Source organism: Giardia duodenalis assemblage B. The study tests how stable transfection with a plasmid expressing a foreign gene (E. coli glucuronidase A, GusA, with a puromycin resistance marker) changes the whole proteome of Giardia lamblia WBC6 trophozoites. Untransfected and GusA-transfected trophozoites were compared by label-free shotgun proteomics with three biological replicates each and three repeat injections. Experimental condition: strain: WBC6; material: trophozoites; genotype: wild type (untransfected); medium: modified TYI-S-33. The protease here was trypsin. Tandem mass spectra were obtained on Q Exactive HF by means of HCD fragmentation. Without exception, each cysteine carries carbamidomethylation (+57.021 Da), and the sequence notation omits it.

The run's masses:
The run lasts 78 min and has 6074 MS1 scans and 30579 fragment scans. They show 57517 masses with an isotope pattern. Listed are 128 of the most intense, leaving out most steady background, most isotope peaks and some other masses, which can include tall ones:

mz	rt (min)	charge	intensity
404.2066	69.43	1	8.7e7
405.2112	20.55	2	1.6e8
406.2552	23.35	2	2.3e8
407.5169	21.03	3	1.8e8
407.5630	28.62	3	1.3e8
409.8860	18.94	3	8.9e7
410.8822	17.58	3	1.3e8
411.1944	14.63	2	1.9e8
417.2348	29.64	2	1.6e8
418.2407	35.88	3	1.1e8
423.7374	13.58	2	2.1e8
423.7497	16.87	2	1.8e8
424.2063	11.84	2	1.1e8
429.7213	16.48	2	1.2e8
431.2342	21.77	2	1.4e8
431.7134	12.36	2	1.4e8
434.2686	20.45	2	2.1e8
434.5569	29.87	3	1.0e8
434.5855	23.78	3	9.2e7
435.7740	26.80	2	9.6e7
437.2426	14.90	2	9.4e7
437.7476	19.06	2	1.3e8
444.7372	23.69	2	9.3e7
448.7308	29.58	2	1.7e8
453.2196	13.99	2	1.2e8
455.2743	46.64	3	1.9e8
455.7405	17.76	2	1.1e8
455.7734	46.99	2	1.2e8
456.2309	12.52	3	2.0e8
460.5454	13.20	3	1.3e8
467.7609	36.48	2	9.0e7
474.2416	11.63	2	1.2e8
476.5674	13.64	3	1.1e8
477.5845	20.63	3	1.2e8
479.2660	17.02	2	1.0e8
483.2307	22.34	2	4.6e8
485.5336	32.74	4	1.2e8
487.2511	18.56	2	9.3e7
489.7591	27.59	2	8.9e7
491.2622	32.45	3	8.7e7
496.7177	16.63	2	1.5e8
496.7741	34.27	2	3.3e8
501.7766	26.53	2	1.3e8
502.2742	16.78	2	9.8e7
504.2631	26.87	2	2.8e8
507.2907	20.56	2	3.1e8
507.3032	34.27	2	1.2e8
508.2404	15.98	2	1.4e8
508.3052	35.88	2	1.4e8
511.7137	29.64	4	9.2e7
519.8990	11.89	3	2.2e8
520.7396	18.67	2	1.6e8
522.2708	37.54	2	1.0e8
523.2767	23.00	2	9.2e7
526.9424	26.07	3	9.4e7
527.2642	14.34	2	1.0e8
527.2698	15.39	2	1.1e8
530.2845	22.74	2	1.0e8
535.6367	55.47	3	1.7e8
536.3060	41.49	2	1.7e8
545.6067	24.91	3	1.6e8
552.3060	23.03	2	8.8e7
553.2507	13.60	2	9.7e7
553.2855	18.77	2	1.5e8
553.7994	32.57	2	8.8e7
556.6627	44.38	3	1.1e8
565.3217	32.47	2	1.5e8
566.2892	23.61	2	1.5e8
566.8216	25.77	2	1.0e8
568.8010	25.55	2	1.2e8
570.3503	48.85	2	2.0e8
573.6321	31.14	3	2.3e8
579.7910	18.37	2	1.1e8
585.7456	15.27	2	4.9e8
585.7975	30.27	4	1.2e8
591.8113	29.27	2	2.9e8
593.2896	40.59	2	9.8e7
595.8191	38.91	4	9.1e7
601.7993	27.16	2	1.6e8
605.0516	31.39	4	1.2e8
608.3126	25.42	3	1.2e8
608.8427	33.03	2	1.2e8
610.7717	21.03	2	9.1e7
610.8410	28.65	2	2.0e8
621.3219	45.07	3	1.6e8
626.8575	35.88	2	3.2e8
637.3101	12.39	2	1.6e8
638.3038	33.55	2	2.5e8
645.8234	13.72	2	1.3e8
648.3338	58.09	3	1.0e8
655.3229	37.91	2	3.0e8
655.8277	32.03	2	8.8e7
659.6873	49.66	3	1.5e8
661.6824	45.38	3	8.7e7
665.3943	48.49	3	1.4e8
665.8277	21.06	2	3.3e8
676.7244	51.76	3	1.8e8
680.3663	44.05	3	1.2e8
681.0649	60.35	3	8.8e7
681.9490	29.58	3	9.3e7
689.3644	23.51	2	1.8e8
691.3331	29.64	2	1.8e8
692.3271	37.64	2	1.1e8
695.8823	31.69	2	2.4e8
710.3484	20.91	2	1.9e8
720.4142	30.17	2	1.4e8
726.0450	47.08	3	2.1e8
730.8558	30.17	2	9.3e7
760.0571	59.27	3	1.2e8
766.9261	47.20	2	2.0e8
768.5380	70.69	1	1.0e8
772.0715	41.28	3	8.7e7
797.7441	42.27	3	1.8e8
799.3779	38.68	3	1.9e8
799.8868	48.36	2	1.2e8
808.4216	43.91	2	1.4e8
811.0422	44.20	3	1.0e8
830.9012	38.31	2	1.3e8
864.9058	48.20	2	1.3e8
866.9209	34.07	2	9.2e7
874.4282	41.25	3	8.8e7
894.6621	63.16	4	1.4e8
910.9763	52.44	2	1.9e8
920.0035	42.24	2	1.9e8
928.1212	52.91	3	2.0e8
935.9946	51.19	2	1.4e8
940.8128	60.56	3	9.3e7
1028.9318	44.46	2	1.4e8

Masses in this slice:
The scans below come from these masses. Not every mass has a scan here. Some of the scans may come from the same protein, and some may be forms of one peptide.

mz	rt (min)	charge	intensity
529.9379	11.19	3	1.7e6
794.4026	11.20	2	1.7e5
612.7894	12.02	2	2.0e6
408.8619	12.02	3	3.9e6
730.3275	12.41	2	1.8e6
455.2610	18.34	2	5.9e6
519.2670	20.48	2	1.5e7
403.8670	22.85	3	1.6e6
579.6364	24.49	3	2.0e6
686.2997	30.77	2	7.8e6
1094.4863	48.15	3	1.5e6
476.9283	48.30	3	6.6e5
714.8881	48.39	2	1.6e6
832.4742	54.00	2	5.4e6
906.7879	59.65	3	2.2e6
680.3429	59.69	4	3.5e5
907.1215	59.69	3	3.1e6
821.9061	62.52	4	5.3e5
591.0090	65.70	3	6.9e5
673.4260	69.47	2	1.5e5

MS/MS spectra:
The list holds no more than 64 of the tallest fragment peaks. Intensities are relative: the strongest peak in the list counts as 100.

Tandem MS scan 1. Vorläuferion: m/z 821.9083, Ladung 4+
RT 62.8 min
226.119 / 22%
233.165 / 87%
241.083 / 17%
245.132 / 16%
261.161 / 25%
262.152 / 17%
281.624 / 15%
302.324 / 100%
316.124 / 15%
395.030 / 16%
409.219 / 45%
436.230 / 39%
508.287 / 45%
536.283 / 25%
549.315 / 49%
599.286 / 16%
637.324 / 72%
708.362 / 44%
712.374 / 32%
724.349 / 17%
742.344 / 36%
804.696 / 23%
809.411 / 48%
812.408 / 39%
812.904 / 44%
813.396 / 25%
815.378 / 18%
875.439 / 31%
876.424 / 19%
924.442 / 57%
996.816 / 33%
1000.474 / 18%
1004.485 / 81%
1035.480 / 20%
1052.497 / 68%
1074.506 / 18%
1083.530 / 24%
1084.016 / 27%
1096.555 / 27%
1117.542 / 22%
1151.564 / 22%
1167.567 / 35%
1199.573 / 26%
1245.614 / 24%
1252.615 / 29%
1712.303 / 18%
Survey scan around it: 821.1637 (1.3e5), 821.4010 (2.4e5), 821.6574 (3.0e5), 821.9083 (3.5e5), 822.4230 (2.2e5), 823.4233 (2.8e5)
Possible peptides: unknown

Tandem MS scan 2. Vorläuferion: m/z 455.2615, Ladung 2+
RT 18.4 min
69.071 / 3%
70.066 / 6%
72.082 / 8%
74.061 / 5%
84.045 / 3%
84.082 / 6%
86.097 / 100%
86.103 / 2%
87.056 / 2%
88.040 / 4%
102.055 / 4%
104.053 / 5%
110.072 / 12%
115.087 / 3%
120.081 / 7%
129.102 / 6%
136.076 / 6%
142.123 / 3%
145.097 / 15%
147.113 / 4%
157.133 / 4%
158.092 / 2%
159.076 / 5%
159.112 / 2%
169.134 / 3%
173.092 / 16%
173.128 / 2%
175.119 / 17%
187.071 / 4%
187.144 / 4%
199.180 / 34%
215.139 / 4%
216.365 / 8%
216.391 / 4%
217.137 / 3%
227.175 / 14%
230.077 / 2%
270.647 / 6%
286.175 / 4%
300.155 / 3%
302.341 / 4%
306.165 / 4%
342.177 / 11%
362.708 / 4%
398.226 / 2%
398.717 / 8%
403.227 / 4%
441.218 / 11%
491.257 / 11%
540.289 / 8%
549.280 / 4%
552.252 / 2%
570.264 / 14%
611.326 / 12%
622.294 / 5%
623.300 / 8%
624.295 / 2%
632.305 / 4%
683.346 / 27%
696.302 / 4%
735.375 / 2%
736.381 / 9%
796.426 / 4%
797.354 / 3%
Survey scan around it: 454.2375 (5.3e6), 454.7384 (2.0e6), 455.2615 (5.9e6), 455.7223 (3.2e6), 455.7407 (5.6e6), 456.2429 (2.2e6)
Possible peptides:
1) LLLEHER | 99%
Marked peaks:
84.05  imm(E-H2O)
86.10  imm(L/I)
102.06  imm(E)
110.07  imm(H)
158.09  y(1)-NH3
175.12  y(1)
199.18  a(2)
227.18  b(2)
342.18  y(5) 2+
398.72  y(6) 2+
441.22  y(3)
552.25  y(4)-H2O
570.26  y(4)
683.35  y(5)
796.43  y(6)
Probably co-isolated: TALMSAASR, charge 2, m/z 454.24; its peaks: b(2) 173.09, b(3) 286.18, y(5) 491.26, y(6) 622.29, y(7) 735.38

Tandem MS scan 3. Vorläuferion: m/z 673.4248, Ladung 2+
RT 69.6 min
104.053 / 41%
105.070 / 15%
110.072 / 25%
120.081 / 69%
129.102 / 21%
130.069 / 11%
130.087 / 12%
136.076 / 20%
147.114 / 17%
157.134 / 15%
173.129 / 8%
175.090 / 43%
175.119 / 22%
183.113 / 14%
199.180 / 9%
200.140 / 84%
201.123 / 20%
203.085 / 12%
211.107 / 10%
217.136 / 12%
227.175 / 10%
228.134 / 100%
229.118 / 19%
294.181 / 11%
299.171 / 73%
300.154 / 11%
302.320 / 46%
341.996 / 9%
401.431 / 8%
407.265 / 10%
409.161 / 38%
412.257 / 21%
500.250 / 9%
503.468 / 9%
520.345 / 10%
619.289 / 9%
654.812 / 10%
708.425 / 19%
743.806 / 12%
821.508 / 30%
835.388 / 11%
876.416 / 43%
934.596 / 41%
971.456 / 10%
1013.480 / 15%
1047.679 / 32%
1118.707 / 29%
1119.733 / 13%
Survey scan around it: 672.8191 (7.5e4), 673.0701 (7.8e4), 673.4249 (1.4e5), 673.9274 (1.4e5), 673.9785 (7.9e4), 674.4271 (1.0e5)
Possible peptides:
1) NLALILTSLLFK | 99%
Marked peaks:
120.08  imm(F)
129.10  y(1)-H2O
130.09  y(1)-NH3
147.11  y(1)
173.13  int SL-CO
183.11  int SL-H2O
199.18  int LI-CO
200.14  a(2)
201.12  int SL
211.11  b(2)-NH3
227.18  int LI
228.13  b(2)
294.18  y(2)
299.17  b(3)
407.27  y(3)
412.26  b(4)
520.35  y(4)
708.43  y(6)
821.51  y(7)
934.60  y(8)
1047.68  y(9)
1118.71  y(10)

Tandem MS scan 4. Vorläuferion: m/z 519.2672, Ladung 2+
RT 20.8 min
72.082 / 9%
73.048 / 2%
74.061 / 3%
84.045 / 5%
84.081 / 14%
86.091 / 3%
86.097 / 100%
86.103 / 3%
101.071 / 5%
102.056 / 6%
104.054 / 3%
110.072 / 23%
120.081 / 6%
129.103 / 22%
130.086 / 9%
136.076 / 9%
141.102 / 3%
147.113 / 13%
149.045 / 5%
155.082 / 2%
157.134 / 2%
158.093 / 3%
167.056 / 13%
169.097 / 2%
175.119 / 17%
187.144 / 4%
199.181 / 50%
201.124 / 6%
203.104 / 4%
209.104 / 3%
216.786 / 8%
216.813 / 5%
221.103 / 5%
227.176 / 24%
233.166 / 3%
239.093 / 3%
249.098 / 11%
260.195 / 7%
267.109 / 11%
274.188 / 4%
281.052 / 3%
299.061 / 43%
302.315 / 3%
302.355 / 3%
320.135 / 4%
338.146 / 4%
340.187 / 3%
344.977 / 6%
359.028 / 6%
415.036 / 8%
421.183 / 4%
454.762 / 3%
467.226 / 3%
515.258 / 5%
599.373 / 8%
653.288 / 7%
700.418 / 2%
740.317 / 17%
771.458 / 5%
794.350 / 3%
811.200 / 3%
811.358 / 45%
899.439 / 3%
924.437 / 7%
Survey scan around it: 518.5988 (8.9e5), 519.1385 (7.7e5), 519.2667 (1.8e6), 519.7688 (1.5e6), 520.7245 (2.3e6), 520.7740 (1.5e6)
Possible peptides:
1) LLASGEYER | 99%
Marked peaks:
84.05  imm(E-H2O)
86.10  imm(L/I)
102.06  imm(E)
136.08  imm(Y)
158.09  y(1)-NH3
175.12  y(1)
199.18  a(2)
227.18  b(2)
467.23  y(3)
653.29  y(5)
740.32  y(6)
811.36  y(7)
924.44  y(8)

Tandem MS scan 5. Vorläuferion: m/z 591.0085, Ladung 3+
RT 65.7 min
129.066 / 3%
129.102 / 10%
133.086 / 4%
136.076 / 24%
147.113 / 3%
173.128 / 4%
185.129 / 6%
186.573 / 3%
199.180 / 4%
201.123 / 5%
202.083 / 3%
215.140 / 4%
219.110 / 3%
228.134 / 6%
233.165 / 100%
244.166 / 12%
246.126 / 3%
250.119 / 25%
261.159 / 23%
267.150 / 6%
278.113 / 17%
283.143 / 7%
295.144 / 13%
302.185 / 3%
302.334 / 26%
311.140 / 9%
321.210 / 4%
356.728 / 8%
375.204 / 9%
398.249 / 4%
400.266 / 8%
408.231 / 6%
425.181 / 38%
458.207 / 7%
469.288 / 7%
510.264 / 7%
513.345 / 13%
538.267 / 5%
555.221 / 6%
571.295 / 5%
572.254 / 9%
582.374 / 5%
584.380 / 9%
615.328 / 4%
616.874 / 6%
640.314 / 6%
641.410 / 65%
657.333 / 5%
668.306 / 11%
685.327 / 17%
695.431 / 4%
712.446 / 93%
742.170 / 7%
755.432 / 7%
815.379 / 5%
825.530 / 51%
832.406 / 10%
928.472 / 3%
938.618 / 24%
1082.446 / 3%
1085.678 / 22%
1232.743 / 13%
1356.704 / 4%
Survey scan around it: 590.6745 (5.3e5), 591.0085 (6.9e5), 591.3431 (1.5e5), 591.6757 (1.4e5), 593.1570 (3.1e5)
Possible peptides:
1) FINYFFLIAGALRPK as its M+1 isotope | 99%
Marked peaks:
129.07  int AG
129.10  y(1)-H2O
136.08  imm(Y)
147.11  y(1)
185.13  int IA
228.13  int IN
233.17  a(2)
244.17  y(2)
250.12  int NY-CO
261.16  b(2)
267.15  int FF-CO
278.11  int NY
283.14  int YF-CO
295.14  int FF
311.14  int YF
321.21  y(6) 2+
356.73  y(7) 2+
375.20  b(3)
398.25  int GALR
400.27  y(3)
408.23  int FFL
425.18  int NYF
458.21  int YFF
513.35  y(4)
538.27  b(4)
571.30  int YFFL
572.25  int NYFF
584.38  y(5)
616.87  y(11) 2+
641.41  y(6)
668.31  b(5)-NH3
685.33  b(5)
695.43  y(7)-NH3
712.45  y(7)
755.43  y(13) 2+
815.38  b(6)-NH3
825.53  y(8)
832.41  b(6)
928.47  b(7)-NH3
938.62  y(9)
1085.68  y(10)
1232.74  y(11)

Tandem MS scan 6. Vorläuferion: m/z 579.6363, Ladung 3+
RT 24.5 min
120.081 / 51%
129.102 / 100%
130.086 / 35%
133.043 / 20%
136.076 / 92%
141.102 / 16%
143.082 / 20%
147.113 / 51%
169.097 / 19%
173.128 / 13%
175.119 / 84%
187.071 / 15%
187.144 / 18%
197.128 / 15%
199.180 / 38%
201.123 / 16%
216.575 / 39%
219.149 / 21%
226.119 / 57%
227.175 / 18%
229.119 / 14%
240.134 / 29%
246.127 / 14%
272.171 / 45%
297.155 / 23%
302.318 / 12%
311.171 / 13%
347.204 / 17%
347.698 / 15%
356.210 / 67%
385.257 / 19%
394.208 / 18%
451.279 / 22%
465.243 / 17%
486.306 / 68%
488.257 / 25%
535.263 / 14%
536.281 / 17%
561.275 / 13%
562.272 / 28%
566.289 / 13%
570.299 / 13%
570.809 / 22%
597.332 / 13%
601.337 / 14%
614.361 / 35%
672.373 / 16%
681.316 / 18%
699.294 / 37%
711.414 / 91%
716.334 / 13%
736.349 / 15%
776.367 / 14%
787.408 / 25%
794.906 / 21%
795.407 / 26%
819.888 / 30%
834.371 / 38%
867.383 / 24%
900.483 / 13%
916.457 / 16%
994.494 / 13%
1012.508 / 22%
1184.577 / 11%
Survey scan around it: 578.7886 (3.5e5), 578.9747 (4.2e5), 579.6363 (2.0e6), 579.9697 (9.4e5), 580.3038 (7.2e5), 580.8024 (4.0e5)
Possible peptides:
1) AAPALQATGEDPQTLPR as its M+1 isotope | 98%
Marked peaks:
143.08  b(2)
175.12  y(1)
240.13  b(3)
272.17  y(2)
311.17  b(4)
347.20  y(6)-H2O 2+
347.70  y(6)-NH3 2+
356.21  y(6) 2+
385.26  y(3)
486.31  y(4)
597.33  y(5)-NH3
614.36  y(5)
711.41  y(6)
994.49  y(9)-H2O
1012.51  y(9)
1184.58  y(11)

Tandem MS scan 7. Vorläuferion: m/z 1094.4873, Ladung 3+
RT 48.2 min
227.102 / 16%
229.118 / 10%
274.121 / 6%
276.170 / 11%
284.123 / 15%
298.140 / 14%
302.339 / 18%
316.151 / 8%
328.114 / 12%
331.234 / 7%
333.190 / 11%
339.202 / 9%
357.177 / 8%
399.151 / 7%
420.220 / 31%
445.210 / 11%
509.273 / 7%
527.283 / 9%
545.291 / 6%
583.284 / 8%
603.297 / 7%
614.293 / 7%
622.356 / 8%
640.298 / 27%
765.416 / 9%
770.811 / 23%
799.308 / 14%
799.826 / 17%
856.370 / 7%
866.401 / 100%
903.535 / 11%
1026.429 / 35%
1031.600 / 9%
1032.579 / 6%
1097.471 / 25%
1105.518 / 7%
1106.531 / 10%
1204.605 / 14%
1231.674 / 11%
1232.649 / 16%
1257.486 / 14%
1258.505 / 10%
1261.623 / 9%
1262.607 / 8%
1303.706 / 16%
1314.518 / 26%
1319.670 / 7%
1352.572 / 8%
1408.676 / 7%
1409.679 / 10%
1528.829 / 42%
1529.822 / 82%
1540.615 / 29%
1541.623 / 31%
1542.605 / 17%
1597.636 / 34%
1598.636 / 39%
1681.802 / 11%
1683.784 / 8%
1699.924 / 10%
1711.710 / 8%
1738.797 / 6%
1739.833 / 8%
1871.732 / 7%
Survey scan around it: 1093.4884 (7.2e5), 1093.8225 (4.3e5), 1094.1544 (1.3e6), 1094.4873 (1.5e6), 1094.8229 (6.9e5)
Possible peptides:
1) DLSFKPICSGVGFCLGPEGCACPEGYSGTR as its M+3 isotope | 99%
Marked peaks:
227.10  int PE
229.12  b(2)
274.12  int IC
276.17  y(2)
284.12  int GPE
298.14  b(3)-H2O
316.15  b(3)
333.19  y(3)
420.22  y(4)
445.21  b(4)-H2O
583.28  y(5)
614.29  int PICSGV
640.30  y(6)
770.81  y(14) 2+
799.31  y(15) 2+
866.40  y(8)
1026.43  y(9)
1097.47  y(10)
1105.52  b(10)
1106.53  b(10) 13C
1204.61  b(11)
1257.49  y(11)
1261.62  b(12)
1314.52  y(12)
1408.68  b(13)
1409.68  b(13) 13C
1540.62  y(14)
1541.62  y(14) 13C
1597.64  y(15)
1598.64  y(15) 13C
1681.80  b(15)
1738.80  b(16)

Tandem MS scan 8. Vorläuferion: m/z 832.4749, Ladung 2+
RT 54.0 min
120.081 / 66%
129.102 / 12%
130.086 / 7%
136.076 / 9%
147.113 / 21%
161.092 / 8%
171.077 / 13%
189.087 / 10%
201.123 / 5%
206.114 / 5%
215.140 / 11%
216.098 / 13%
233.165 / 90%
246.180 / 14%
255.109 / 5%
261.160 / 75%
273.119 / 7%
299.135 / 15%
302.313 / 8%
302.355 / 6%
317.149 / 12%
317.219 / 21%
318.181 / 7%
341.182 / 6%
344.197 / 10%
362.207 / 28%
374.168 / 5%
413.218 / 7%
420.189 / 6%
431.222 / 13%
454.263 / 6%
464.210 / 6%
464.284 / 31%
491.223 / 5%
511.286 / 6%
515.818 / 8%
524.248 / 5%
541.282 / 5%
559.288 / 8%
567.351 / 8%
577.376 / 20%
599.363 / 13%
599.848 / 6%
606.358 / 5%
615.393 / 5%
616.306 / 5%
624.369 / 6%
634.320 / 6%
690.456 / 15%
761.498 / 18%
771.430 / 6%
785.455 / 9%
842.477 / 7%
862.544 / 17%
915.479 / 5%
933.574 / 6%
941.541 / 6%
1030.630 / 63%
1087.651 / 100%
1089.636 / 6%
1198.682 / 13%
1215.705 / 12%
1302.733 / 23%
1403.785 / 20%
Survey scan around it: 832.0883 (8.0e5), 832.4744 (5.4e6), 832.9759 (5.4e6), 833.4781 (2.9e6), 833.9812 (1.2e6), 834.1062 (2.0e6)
Possible peptides:
1) FLTSQGPATALLFAVK | 99%
Marked peaks:
120.08  imm(F)
129.10  y(1)-H2O
130.09  y(1)-NH3
147.11  y(1)
161.09  int TS-CO
171.08  int TS-H2O
189.09  int TS
215.14  int LT
216.10  int SQ
233.17  a(2)
246.18  y(2)
255.11  int SQG-H2O
261.16  b(2)
273.12  int SQG
317.22  y(3)
318.18  int FAV
341.18  int PATA
344.20  b(3)-H2O
362.21  b(3)
374.17  int TSQG
431.22  b(4)-H2O
454.26  int PATAL
464.28  y(4)
515.82  y(10) 2+
559.29  b(5)-H2O
567.35  int PATALL
577.38  y(5)
599.85  y(12)-NH3 2+
616.31  b(6)-H2O
634.32  b(6)
690.46  y(6)
761.50  y(7)
862.54  y(8)
933.57  y(9)
1030.63  y(10)
1087.65  y(11)
1198.68  y(12)-NH3
1215.71  y(12)
1302.73  y(13)
1403.79  y(14)

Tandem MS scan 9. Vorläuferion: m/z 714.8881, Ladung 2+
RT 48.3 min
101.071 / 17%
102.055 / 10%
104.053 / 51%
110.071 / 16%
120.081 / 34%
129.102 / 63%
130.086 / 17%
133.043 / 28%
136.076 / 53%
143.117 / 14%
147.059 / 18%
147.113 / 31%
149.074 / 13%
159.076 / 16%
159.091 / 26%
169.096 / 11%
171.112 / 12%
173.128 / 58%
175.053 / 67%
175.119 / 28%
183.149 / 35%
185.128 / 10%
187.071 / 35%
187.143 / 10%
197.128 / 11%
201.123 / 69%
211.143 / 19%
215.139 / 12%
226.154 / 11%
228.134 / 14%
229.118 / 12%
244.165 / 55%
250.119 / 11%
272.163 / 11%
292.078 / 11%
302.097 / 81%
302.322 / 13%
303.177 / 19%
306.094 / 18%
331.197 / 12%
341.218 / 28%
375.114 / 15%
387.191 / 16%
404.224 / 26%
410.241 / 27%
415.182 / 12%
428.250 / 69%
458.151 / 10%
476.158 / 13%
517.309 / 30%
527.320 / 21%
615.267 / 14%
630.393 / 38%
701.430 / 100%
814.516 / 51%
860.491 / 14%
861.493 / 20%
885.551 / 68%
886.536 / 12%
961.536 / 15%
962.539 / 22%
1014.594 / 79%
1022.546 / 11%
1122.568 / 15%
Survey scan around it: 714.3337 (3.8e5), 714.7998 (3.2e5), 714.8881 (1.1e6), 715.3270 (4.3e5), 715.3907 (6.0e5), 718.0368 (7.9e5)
Possible peptides:
1) GEDIEAIALITGAR | 99%
Marked peaks:
102.06  imm(E)
159.08  a(2)
175.12  y(1)
187.07  b(2)
272.16  int ITG
302.10  b(3)
303.18  y(3)
404.22  y(4)
415.18  b(4)
517.31  y(5)
615.27  b(6)
630.39  y(6)
701.43  y(7)
814.52  y(8)
885.55  y(9)
1014.59  y(10)

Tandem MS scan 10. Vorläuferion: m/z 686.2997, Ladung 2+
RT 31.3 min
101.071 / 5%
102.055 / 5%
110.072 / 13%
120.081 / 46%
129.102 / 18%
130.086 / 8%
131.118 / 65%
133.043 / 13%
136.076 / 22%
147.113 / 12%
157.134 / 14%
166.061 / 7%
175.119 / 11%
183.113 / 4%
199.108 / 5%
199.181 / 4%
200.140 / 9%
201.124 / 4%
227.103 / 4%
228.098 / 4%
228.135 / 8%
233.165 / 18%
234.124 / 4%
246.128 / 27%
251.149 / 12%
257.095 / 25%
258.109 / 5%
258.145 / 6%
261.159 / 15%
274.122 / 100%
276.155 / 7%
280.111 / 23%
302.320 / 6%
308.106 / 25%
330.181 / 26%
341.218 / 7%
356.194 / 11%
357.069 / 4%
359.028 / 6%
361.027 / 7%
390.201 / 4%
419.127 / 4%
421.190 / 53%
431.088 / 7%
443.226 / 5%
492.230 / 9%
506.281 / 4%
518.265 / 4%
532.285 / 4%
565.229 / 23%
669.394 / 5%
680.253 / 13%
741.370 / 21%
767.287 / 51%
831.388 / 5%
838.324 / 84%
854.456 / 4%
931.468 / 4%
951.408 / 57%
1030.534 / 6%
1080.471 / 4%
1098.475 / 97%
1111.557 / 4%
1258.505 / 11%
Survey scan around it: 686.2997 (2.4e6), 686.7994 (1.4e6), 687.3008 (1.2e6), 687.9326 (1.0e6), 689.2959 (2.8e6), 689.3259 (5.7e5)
Possible peptides:
1) ICFLASDCEEK | 99%
Marked peaks:
102.06  imm(E)
120.08  imm(F)
129.10  y(1)-H2O
130.09  y(1)-NH3
133.04  imm(C(cam))
147.11  y(1)
233.17  int FL-CO
246.13  a(2)
258.15  y(2)-H2O
261.16  int FL
274.12  b(2)
276.16  y(2)
280.11  int CF-CO
308.11  int CF
421.19  b(3)
492.23  int CFLA
565.23  y(4)
680.25  y(5)
767.29  y(6)
838.32  y(7)
951.41  y(8)
1080.47  y(9)-H2O
1098.48  y(9)
1258.51  y(10)

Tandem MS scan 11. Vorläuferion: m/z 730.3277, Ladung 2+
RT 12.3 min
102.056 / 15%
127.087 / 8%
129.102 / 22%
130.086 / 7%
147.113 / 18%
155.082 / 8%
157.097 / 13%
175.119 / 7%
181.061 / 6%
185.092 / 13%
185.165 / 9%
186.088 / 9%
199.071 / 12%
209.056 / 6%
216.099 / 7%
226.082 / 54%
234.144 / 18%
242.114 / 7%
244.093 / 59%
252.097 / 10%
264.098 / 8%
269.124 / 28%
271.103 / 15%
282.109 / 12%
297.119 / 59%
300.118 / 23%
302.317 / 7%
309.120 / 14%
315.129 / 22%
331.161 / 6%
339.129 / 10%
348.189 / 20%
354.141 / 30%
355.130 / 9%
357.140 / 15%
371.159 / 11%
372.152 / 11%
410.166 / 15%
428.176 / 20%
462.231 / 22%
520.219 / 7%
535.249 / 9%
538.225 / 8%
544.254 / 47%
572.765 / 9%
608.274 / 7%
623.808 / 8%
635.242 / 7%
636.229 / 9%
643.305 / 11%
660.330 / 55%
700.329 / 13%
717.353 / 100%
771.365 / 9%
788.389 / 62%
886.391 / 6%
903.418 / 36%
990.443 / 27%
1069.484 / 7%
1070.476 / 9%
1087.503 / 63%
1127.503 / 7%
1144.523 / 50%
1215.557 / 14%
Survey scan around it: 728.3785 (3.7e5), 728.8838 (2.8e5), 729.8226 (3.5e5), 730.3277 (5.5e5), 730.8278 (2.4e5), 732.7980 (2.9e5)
Possible peptides:
1) ENAGPSDAGPTNNSK as its M+1 isotope | 99%
Marked peaks:
102.06  a(1)
127.09  int GP-CO
129.10  y(1)-H2O
130.09  y(1)-NH3
147.11  y(1)
155.08  int GP
157.10  int PS-CO
185.09  int PS
186.09  int NA
216.10  a(2)
226.08  b(2)-H2O
234.14  y(2)
242.11  int GPS
244.09  b(2)
282.11  int PSD-H2O
297.12  b(3)-H2O
300.12  int PSD
315.13  b(3)
331.16  y(3)-NH3
348.19  y(3)
354.14  b(4)-H2O
357.14  int GPSD
371.16  int PSDA
372.15  b(4)
428.18  int PSDAG
462.23  y(4)
535.25  y(11)-H2O 2+
538.23  b(6)-H2O
544.25  y(11) 2+
572.77  y(12) 2+
643.31  y(6)-NH3
660.33  y(6)
700.33  y(7)-NH3
717.35  y(7)
771.37  y(8)-NH3
788.39  y(8)
886.39  y(9)-NH3
903.42  y(9)
990.44  y(10)
1069.48  y(11)-H2O
1070.48  y(11)-NH3
1087.50  y(11)
1127.50  y(12)-NH3
1144.52  y(12)
1215.56  y(13)

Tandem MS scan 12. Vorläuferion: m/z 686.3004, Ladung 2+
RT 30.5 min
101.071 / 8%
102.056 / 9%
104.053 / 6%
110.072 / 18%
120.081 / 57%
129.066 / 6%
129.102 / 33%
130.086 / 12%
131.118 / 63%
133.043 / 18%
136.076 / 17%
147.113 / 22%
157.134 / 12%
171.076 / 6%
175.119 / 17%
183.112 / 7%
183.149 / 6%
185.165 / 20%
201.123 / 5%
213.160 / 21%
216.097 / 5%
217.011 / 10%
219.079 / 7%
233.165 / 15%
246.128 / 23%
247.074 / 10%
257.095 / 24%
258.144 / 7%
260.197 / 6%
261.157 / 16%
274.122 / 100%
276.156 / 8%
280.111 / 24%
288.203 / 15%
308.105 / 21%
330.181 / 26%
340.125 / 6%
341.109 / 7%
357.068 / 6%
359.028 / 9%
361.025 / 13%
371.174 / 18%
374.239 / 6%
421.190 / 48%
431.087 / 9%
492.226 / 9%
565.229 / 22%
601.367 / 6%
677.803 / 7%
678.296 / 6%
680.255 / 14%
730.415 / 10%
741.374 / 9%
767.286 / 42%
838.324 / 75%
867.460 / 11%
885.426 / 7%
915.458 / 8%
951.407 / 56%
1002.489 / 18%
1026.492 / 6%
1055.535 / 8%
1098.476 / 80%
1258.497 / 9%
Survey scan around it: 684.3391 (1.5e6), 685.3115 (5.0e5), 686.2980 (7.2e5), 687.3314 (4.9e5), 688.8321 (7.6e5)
The same precursor as scan 10. The peaks in common include scan 10's y(2), y(4), y(5), y(6), y(7), y(8), y(9) and y(10).
Possible peptides:
1) ICFLASDCEEK | 99%
Marked peaks:
102.06  imm(E)
120.08  imm(F)
129.10  y(1)-H2O
130.09  y(1)-NH3
133.04  imm(C(cam))
147.11  y(1)
233.17  int FL-CO
246.13  a(2)
258.14  y(2)-H2O
261.16  int FL
274.12  b(2)
276.16  y(2)
280.11  int CF-CO
308.11  int CF
421.19  b(3)
492.23  int CFLA
565.23  y(4)
680.26  y(5)
767.29  y(6)
838.32  y(7)
951.41  y(8)
1098.48  y(9)
1258.50  y(10)

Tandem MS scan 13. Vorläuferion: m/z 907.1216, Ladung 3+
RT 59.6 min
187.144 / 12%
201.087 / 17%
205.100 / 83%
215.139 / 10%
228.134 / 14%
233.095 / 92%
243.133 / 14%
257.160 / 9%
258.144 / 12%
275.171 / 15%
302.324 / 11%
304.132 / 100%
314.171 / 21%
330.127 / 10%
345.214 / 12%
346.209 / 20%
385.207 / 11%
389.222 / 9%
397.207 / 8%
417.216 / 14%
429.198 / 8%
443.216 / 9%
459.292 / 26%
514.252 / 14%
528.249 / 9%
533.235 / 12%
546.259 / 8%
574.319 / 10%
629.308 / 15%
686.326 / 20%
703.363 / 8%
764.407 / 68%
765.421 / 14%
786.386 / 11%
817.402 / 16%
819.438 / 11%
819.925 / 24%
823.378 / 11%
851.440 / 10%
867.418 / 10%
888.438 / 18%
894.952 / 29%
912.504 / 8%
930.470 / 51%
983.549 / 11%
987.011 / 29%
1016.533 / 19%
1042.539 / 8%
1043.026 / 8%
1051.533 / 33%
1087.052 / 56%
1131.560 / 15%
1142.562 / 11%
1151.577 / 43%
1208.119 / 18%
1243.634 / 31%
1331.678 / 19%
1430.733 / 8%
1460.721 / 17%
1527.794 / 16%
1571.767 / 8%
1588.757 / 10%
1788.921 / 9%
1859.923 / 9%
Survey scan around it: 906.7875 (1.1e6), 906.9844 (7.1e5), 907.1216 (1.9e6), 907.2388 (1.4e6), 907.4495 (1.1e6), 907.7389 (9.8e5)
Possible peptides:
1) TMALEAEIASLQESLDKANEDLAQK as its M+1 isotope | 99%
Marked peaks:
201.09  int EA
205.10  a(2)
215.14  int LE-CO
233.10  b(2)
243.13  int LE
257.16  y(2)-H2O
258.14  y(2)-NH3
275.17  y(2)
304.13  b(3)
314.17  int ALE
330.13  int EAE
346.21  y(3)
385.21  int ALEA
389.22  a(4)
417.22  b(4)
429.20  int EDLA
443.22  int LEAE
459.29  y(4)
528.25  b(5)-H2O
546.26  b(5)
574.32  y(5)
703.36  y(6)
786.39  y(14)-NH3 2+
817.40  y(7)
851.44  y(15) 2+
888.44  y(8)
894.95  y(16) 2+
930.47  b(9)
987.01  y(18) 2+
1016.53  y(9)
1042.54  y(19)-H2O 2+
1043.03  y(19)-NH3 2+
1051.53  y(19) 2+
1087.05  y(20) 2+
1131.56  y(10)
1142.56  y(21)-H2O 2+
1151.58  y(21) 2+
1208.12  y(22) 2+
1243.63  y(23) 2+
1331.68  y(12)
1460.72  y(13)
1571.77  y(14)-NH3
1859.92  y(17)

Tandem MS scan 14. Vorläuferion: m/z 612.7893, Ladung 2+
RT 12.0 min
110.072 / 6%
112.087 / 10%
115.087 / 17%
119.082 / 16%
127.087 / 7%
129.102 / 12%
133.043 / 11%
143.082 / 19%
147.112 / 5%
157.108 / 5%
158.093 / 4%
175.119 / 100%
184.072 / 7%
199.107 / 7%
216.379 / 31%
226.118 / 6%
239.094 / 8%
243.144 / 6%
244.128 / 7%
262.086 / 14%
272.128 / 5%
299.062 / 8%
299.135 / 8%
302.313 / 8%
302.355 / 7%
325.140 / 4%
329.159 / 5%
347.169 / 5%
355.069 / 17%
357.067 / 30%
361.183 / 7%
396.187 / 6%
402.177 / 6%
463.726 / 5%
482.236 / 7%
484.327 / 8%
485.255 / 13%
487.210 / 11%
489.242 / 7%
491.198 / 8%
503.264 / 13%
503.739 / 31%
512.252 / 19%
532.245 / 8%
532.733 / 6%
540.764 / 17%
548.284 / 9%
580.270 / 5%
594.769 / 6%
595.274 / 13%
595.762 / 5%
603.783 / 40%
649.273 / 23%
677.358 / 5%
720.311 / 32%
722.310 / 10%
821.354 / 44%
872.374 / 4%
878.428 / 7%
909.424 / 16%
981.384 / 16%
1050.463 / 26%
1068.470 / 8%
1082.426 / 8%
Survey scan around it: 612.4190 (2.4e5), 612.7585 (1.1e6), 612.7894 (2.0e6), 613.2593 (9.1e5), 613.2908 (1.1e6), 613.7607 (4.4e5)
Possible peptides:
1) GSGPPGGPDRGDR | 99%
Marked peaks:
112.09  imm(R-NH3)
157.11  y(1)-H2O
158.09  y(1)-NH3
175.12  y(1)
184.07  b(3)-H2O
299.14  b(4)
329.16  y(3)-H2O
347.17  y(3)
396.19  b(5)
463.73  y(9) 2+
485.26  y(4)-H2O
503.26  y(4)
503.74  y(10)-NH3 2+
512.25  y(10) 2+
532.25  y(11)-NH3 2+
540.76  y(11) 2+
603.78  p-H2O 2+
722.31  b(9)
909.42  y(9)-NH3
1050.46  b(12)
Probably co-isolated: AATCTACQADR, charge 2, m/z 612.76; its peaks: b(2) 143.08, b(3) 244.13, y(3) 361.18, y(4) 489.24, y(5) 649.27, y(6) 720.31, y(7) 821.35, y(8) 981.38

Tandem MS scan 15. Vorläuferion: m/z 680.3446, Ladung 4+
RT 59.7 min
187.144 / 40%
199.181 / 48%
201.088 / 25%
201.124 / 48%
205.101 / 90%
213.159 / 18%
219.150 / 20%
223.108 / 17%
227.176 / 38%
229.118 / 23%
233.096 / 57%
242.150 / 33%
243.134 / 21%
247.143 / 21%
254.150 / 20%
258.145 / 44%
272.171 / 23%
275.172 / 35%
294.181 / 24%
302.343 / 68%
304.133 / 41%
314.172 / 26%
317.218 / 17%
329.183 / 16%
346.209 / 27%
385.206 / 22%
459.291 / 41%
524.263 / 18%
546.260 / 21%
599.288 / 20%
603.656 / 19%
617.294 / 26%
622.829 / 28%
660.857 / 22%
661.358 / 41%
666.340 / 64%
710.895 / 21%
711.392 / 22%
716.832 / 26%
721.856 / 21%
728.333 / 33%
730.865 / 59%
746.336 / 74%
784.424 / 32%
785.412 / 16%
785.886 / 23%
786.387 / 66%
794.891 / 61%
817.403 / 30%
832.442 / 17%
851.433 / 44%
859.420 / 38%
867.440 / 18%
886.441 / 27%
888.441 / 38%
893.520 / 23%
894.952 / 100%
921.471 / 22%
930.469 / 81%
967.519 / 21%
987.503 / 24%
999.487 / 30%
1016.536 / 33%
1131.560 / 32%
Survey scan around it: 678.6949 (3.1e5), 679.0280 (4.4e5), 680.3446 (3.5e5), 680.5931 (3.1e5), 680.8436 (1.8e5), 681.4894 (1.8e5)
Possible peptides:
1) TMALEAEIASLQESLDKANEDLAQK | 99%
Marked peaks:
201.09  int EA
201.12  int SL
205.10  a(2)
229.12  int LD
233.10  b(2)
242.15  int LQ
243.13  int LE
258.15  y(2)-NH3
275.17  y(2)
304.13  b(3)
314.17  int ALE
329.18  y(3)-NH3
346.21  y(3)
385.21  int ALEA
459.29  y(4)
546.26  b(5)
599.29  b(6)-H2O
617.29  b(6)
622.83  y(11) 2+
666.34  y(12) 2+
721.86  y(13)-H2O 2+
728.33  b(7)-H2O
730.87  y(13) 2+
746.34  b(7)
785.89  y(14)-H2O 2+
786.39  y(14)-NH3 2+
794.89  y(14) 2+
817.40  y(7)
851.43  y(15) 2+
859.42  b(8)
886.44  y(16)-NH3 2+
888.44  y(8)
894.95  y(16) 2+
921.47  y(17)-H2O 2+
930.47  b(9)
999.49  b(10)-H2O
1016.54  y(9)
1131.56  y(10)

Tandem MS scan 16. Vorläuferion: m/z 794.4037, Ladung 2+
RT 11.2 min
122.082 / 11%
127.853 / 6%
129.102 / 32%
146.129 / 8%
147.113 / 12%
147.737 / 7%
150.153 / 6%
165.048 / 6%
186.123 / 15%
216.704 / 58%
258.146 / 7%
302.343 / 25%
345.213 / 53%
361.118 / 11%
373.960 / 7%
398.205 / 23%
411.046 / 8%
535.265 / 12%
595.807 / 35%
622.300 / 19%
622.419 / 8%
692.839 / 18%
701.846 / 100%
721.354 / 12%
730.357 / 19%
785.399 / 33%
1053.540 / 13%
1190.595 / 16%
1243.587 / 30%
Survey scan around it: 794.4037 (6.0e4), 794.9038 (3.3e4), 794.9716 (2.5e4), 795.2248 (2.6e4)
Possible peptides:
1) GKPDHATNRHEPTK | 90%
Marked peaks:
129.10  y(1)-H2O
147.11  y(1)
186.12  b(2)
345.21  y(3)
398.21  b(4)
535.27  b(5)
595.81  y(10) 2+
622.30  b(11) 2+
692.84  y(12)-H2O 2+
701.85  y(12) 2+
721.35  b(13) 2+
785.40  p-H2O 2+
1053.54  y(9)
1190.60  y(10)
1243.59  b(11)

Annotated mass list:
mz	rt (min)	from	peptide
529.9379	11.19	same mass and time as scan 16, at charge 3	GKPDHATNRHEPTK
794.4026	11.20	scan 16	GKPDHATNRHEPTK
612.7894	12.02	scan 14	GSGPPGGPDRGDR
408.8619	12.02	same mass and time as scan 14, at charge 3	GSGPPGGPDRGDR
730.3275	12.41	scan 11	ENAGPSDAGPTNNSK as its M+1 isotope
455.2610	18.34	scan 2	LLLEHER
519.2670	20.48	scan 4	LLASGEYER
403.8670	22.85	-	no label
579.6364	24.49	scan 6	AAPALQATGEDPQTLPR as its M+1 isotope
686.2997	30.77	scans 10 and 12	ICFLASDCEEK
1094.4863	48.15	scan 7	DLSFKPICSGVGFCLGPEGCACPEGYSGTR as its M+3 isotope
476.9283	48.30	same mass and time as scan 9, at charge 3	GEDIEAIALITGAR
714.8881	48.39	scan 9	GEDIEAIALITGAR
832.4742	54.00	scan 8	FLTSQGPATALLFAVK
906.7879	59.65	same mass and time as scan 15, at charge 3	TMALEAEIASLQESLDKANEDLAQK
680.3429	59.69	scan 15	TMALEAEIASLQESLDKANEDLAQK
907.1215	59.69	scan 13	TMALEAEIASLQESLDKANEDLAQK as its M+1 isotope
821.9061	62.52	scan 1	no label
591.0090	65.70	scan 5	FINYFFLIAGALRPK as its M+1 isotope
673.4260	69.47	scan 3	NLALILTSLLFK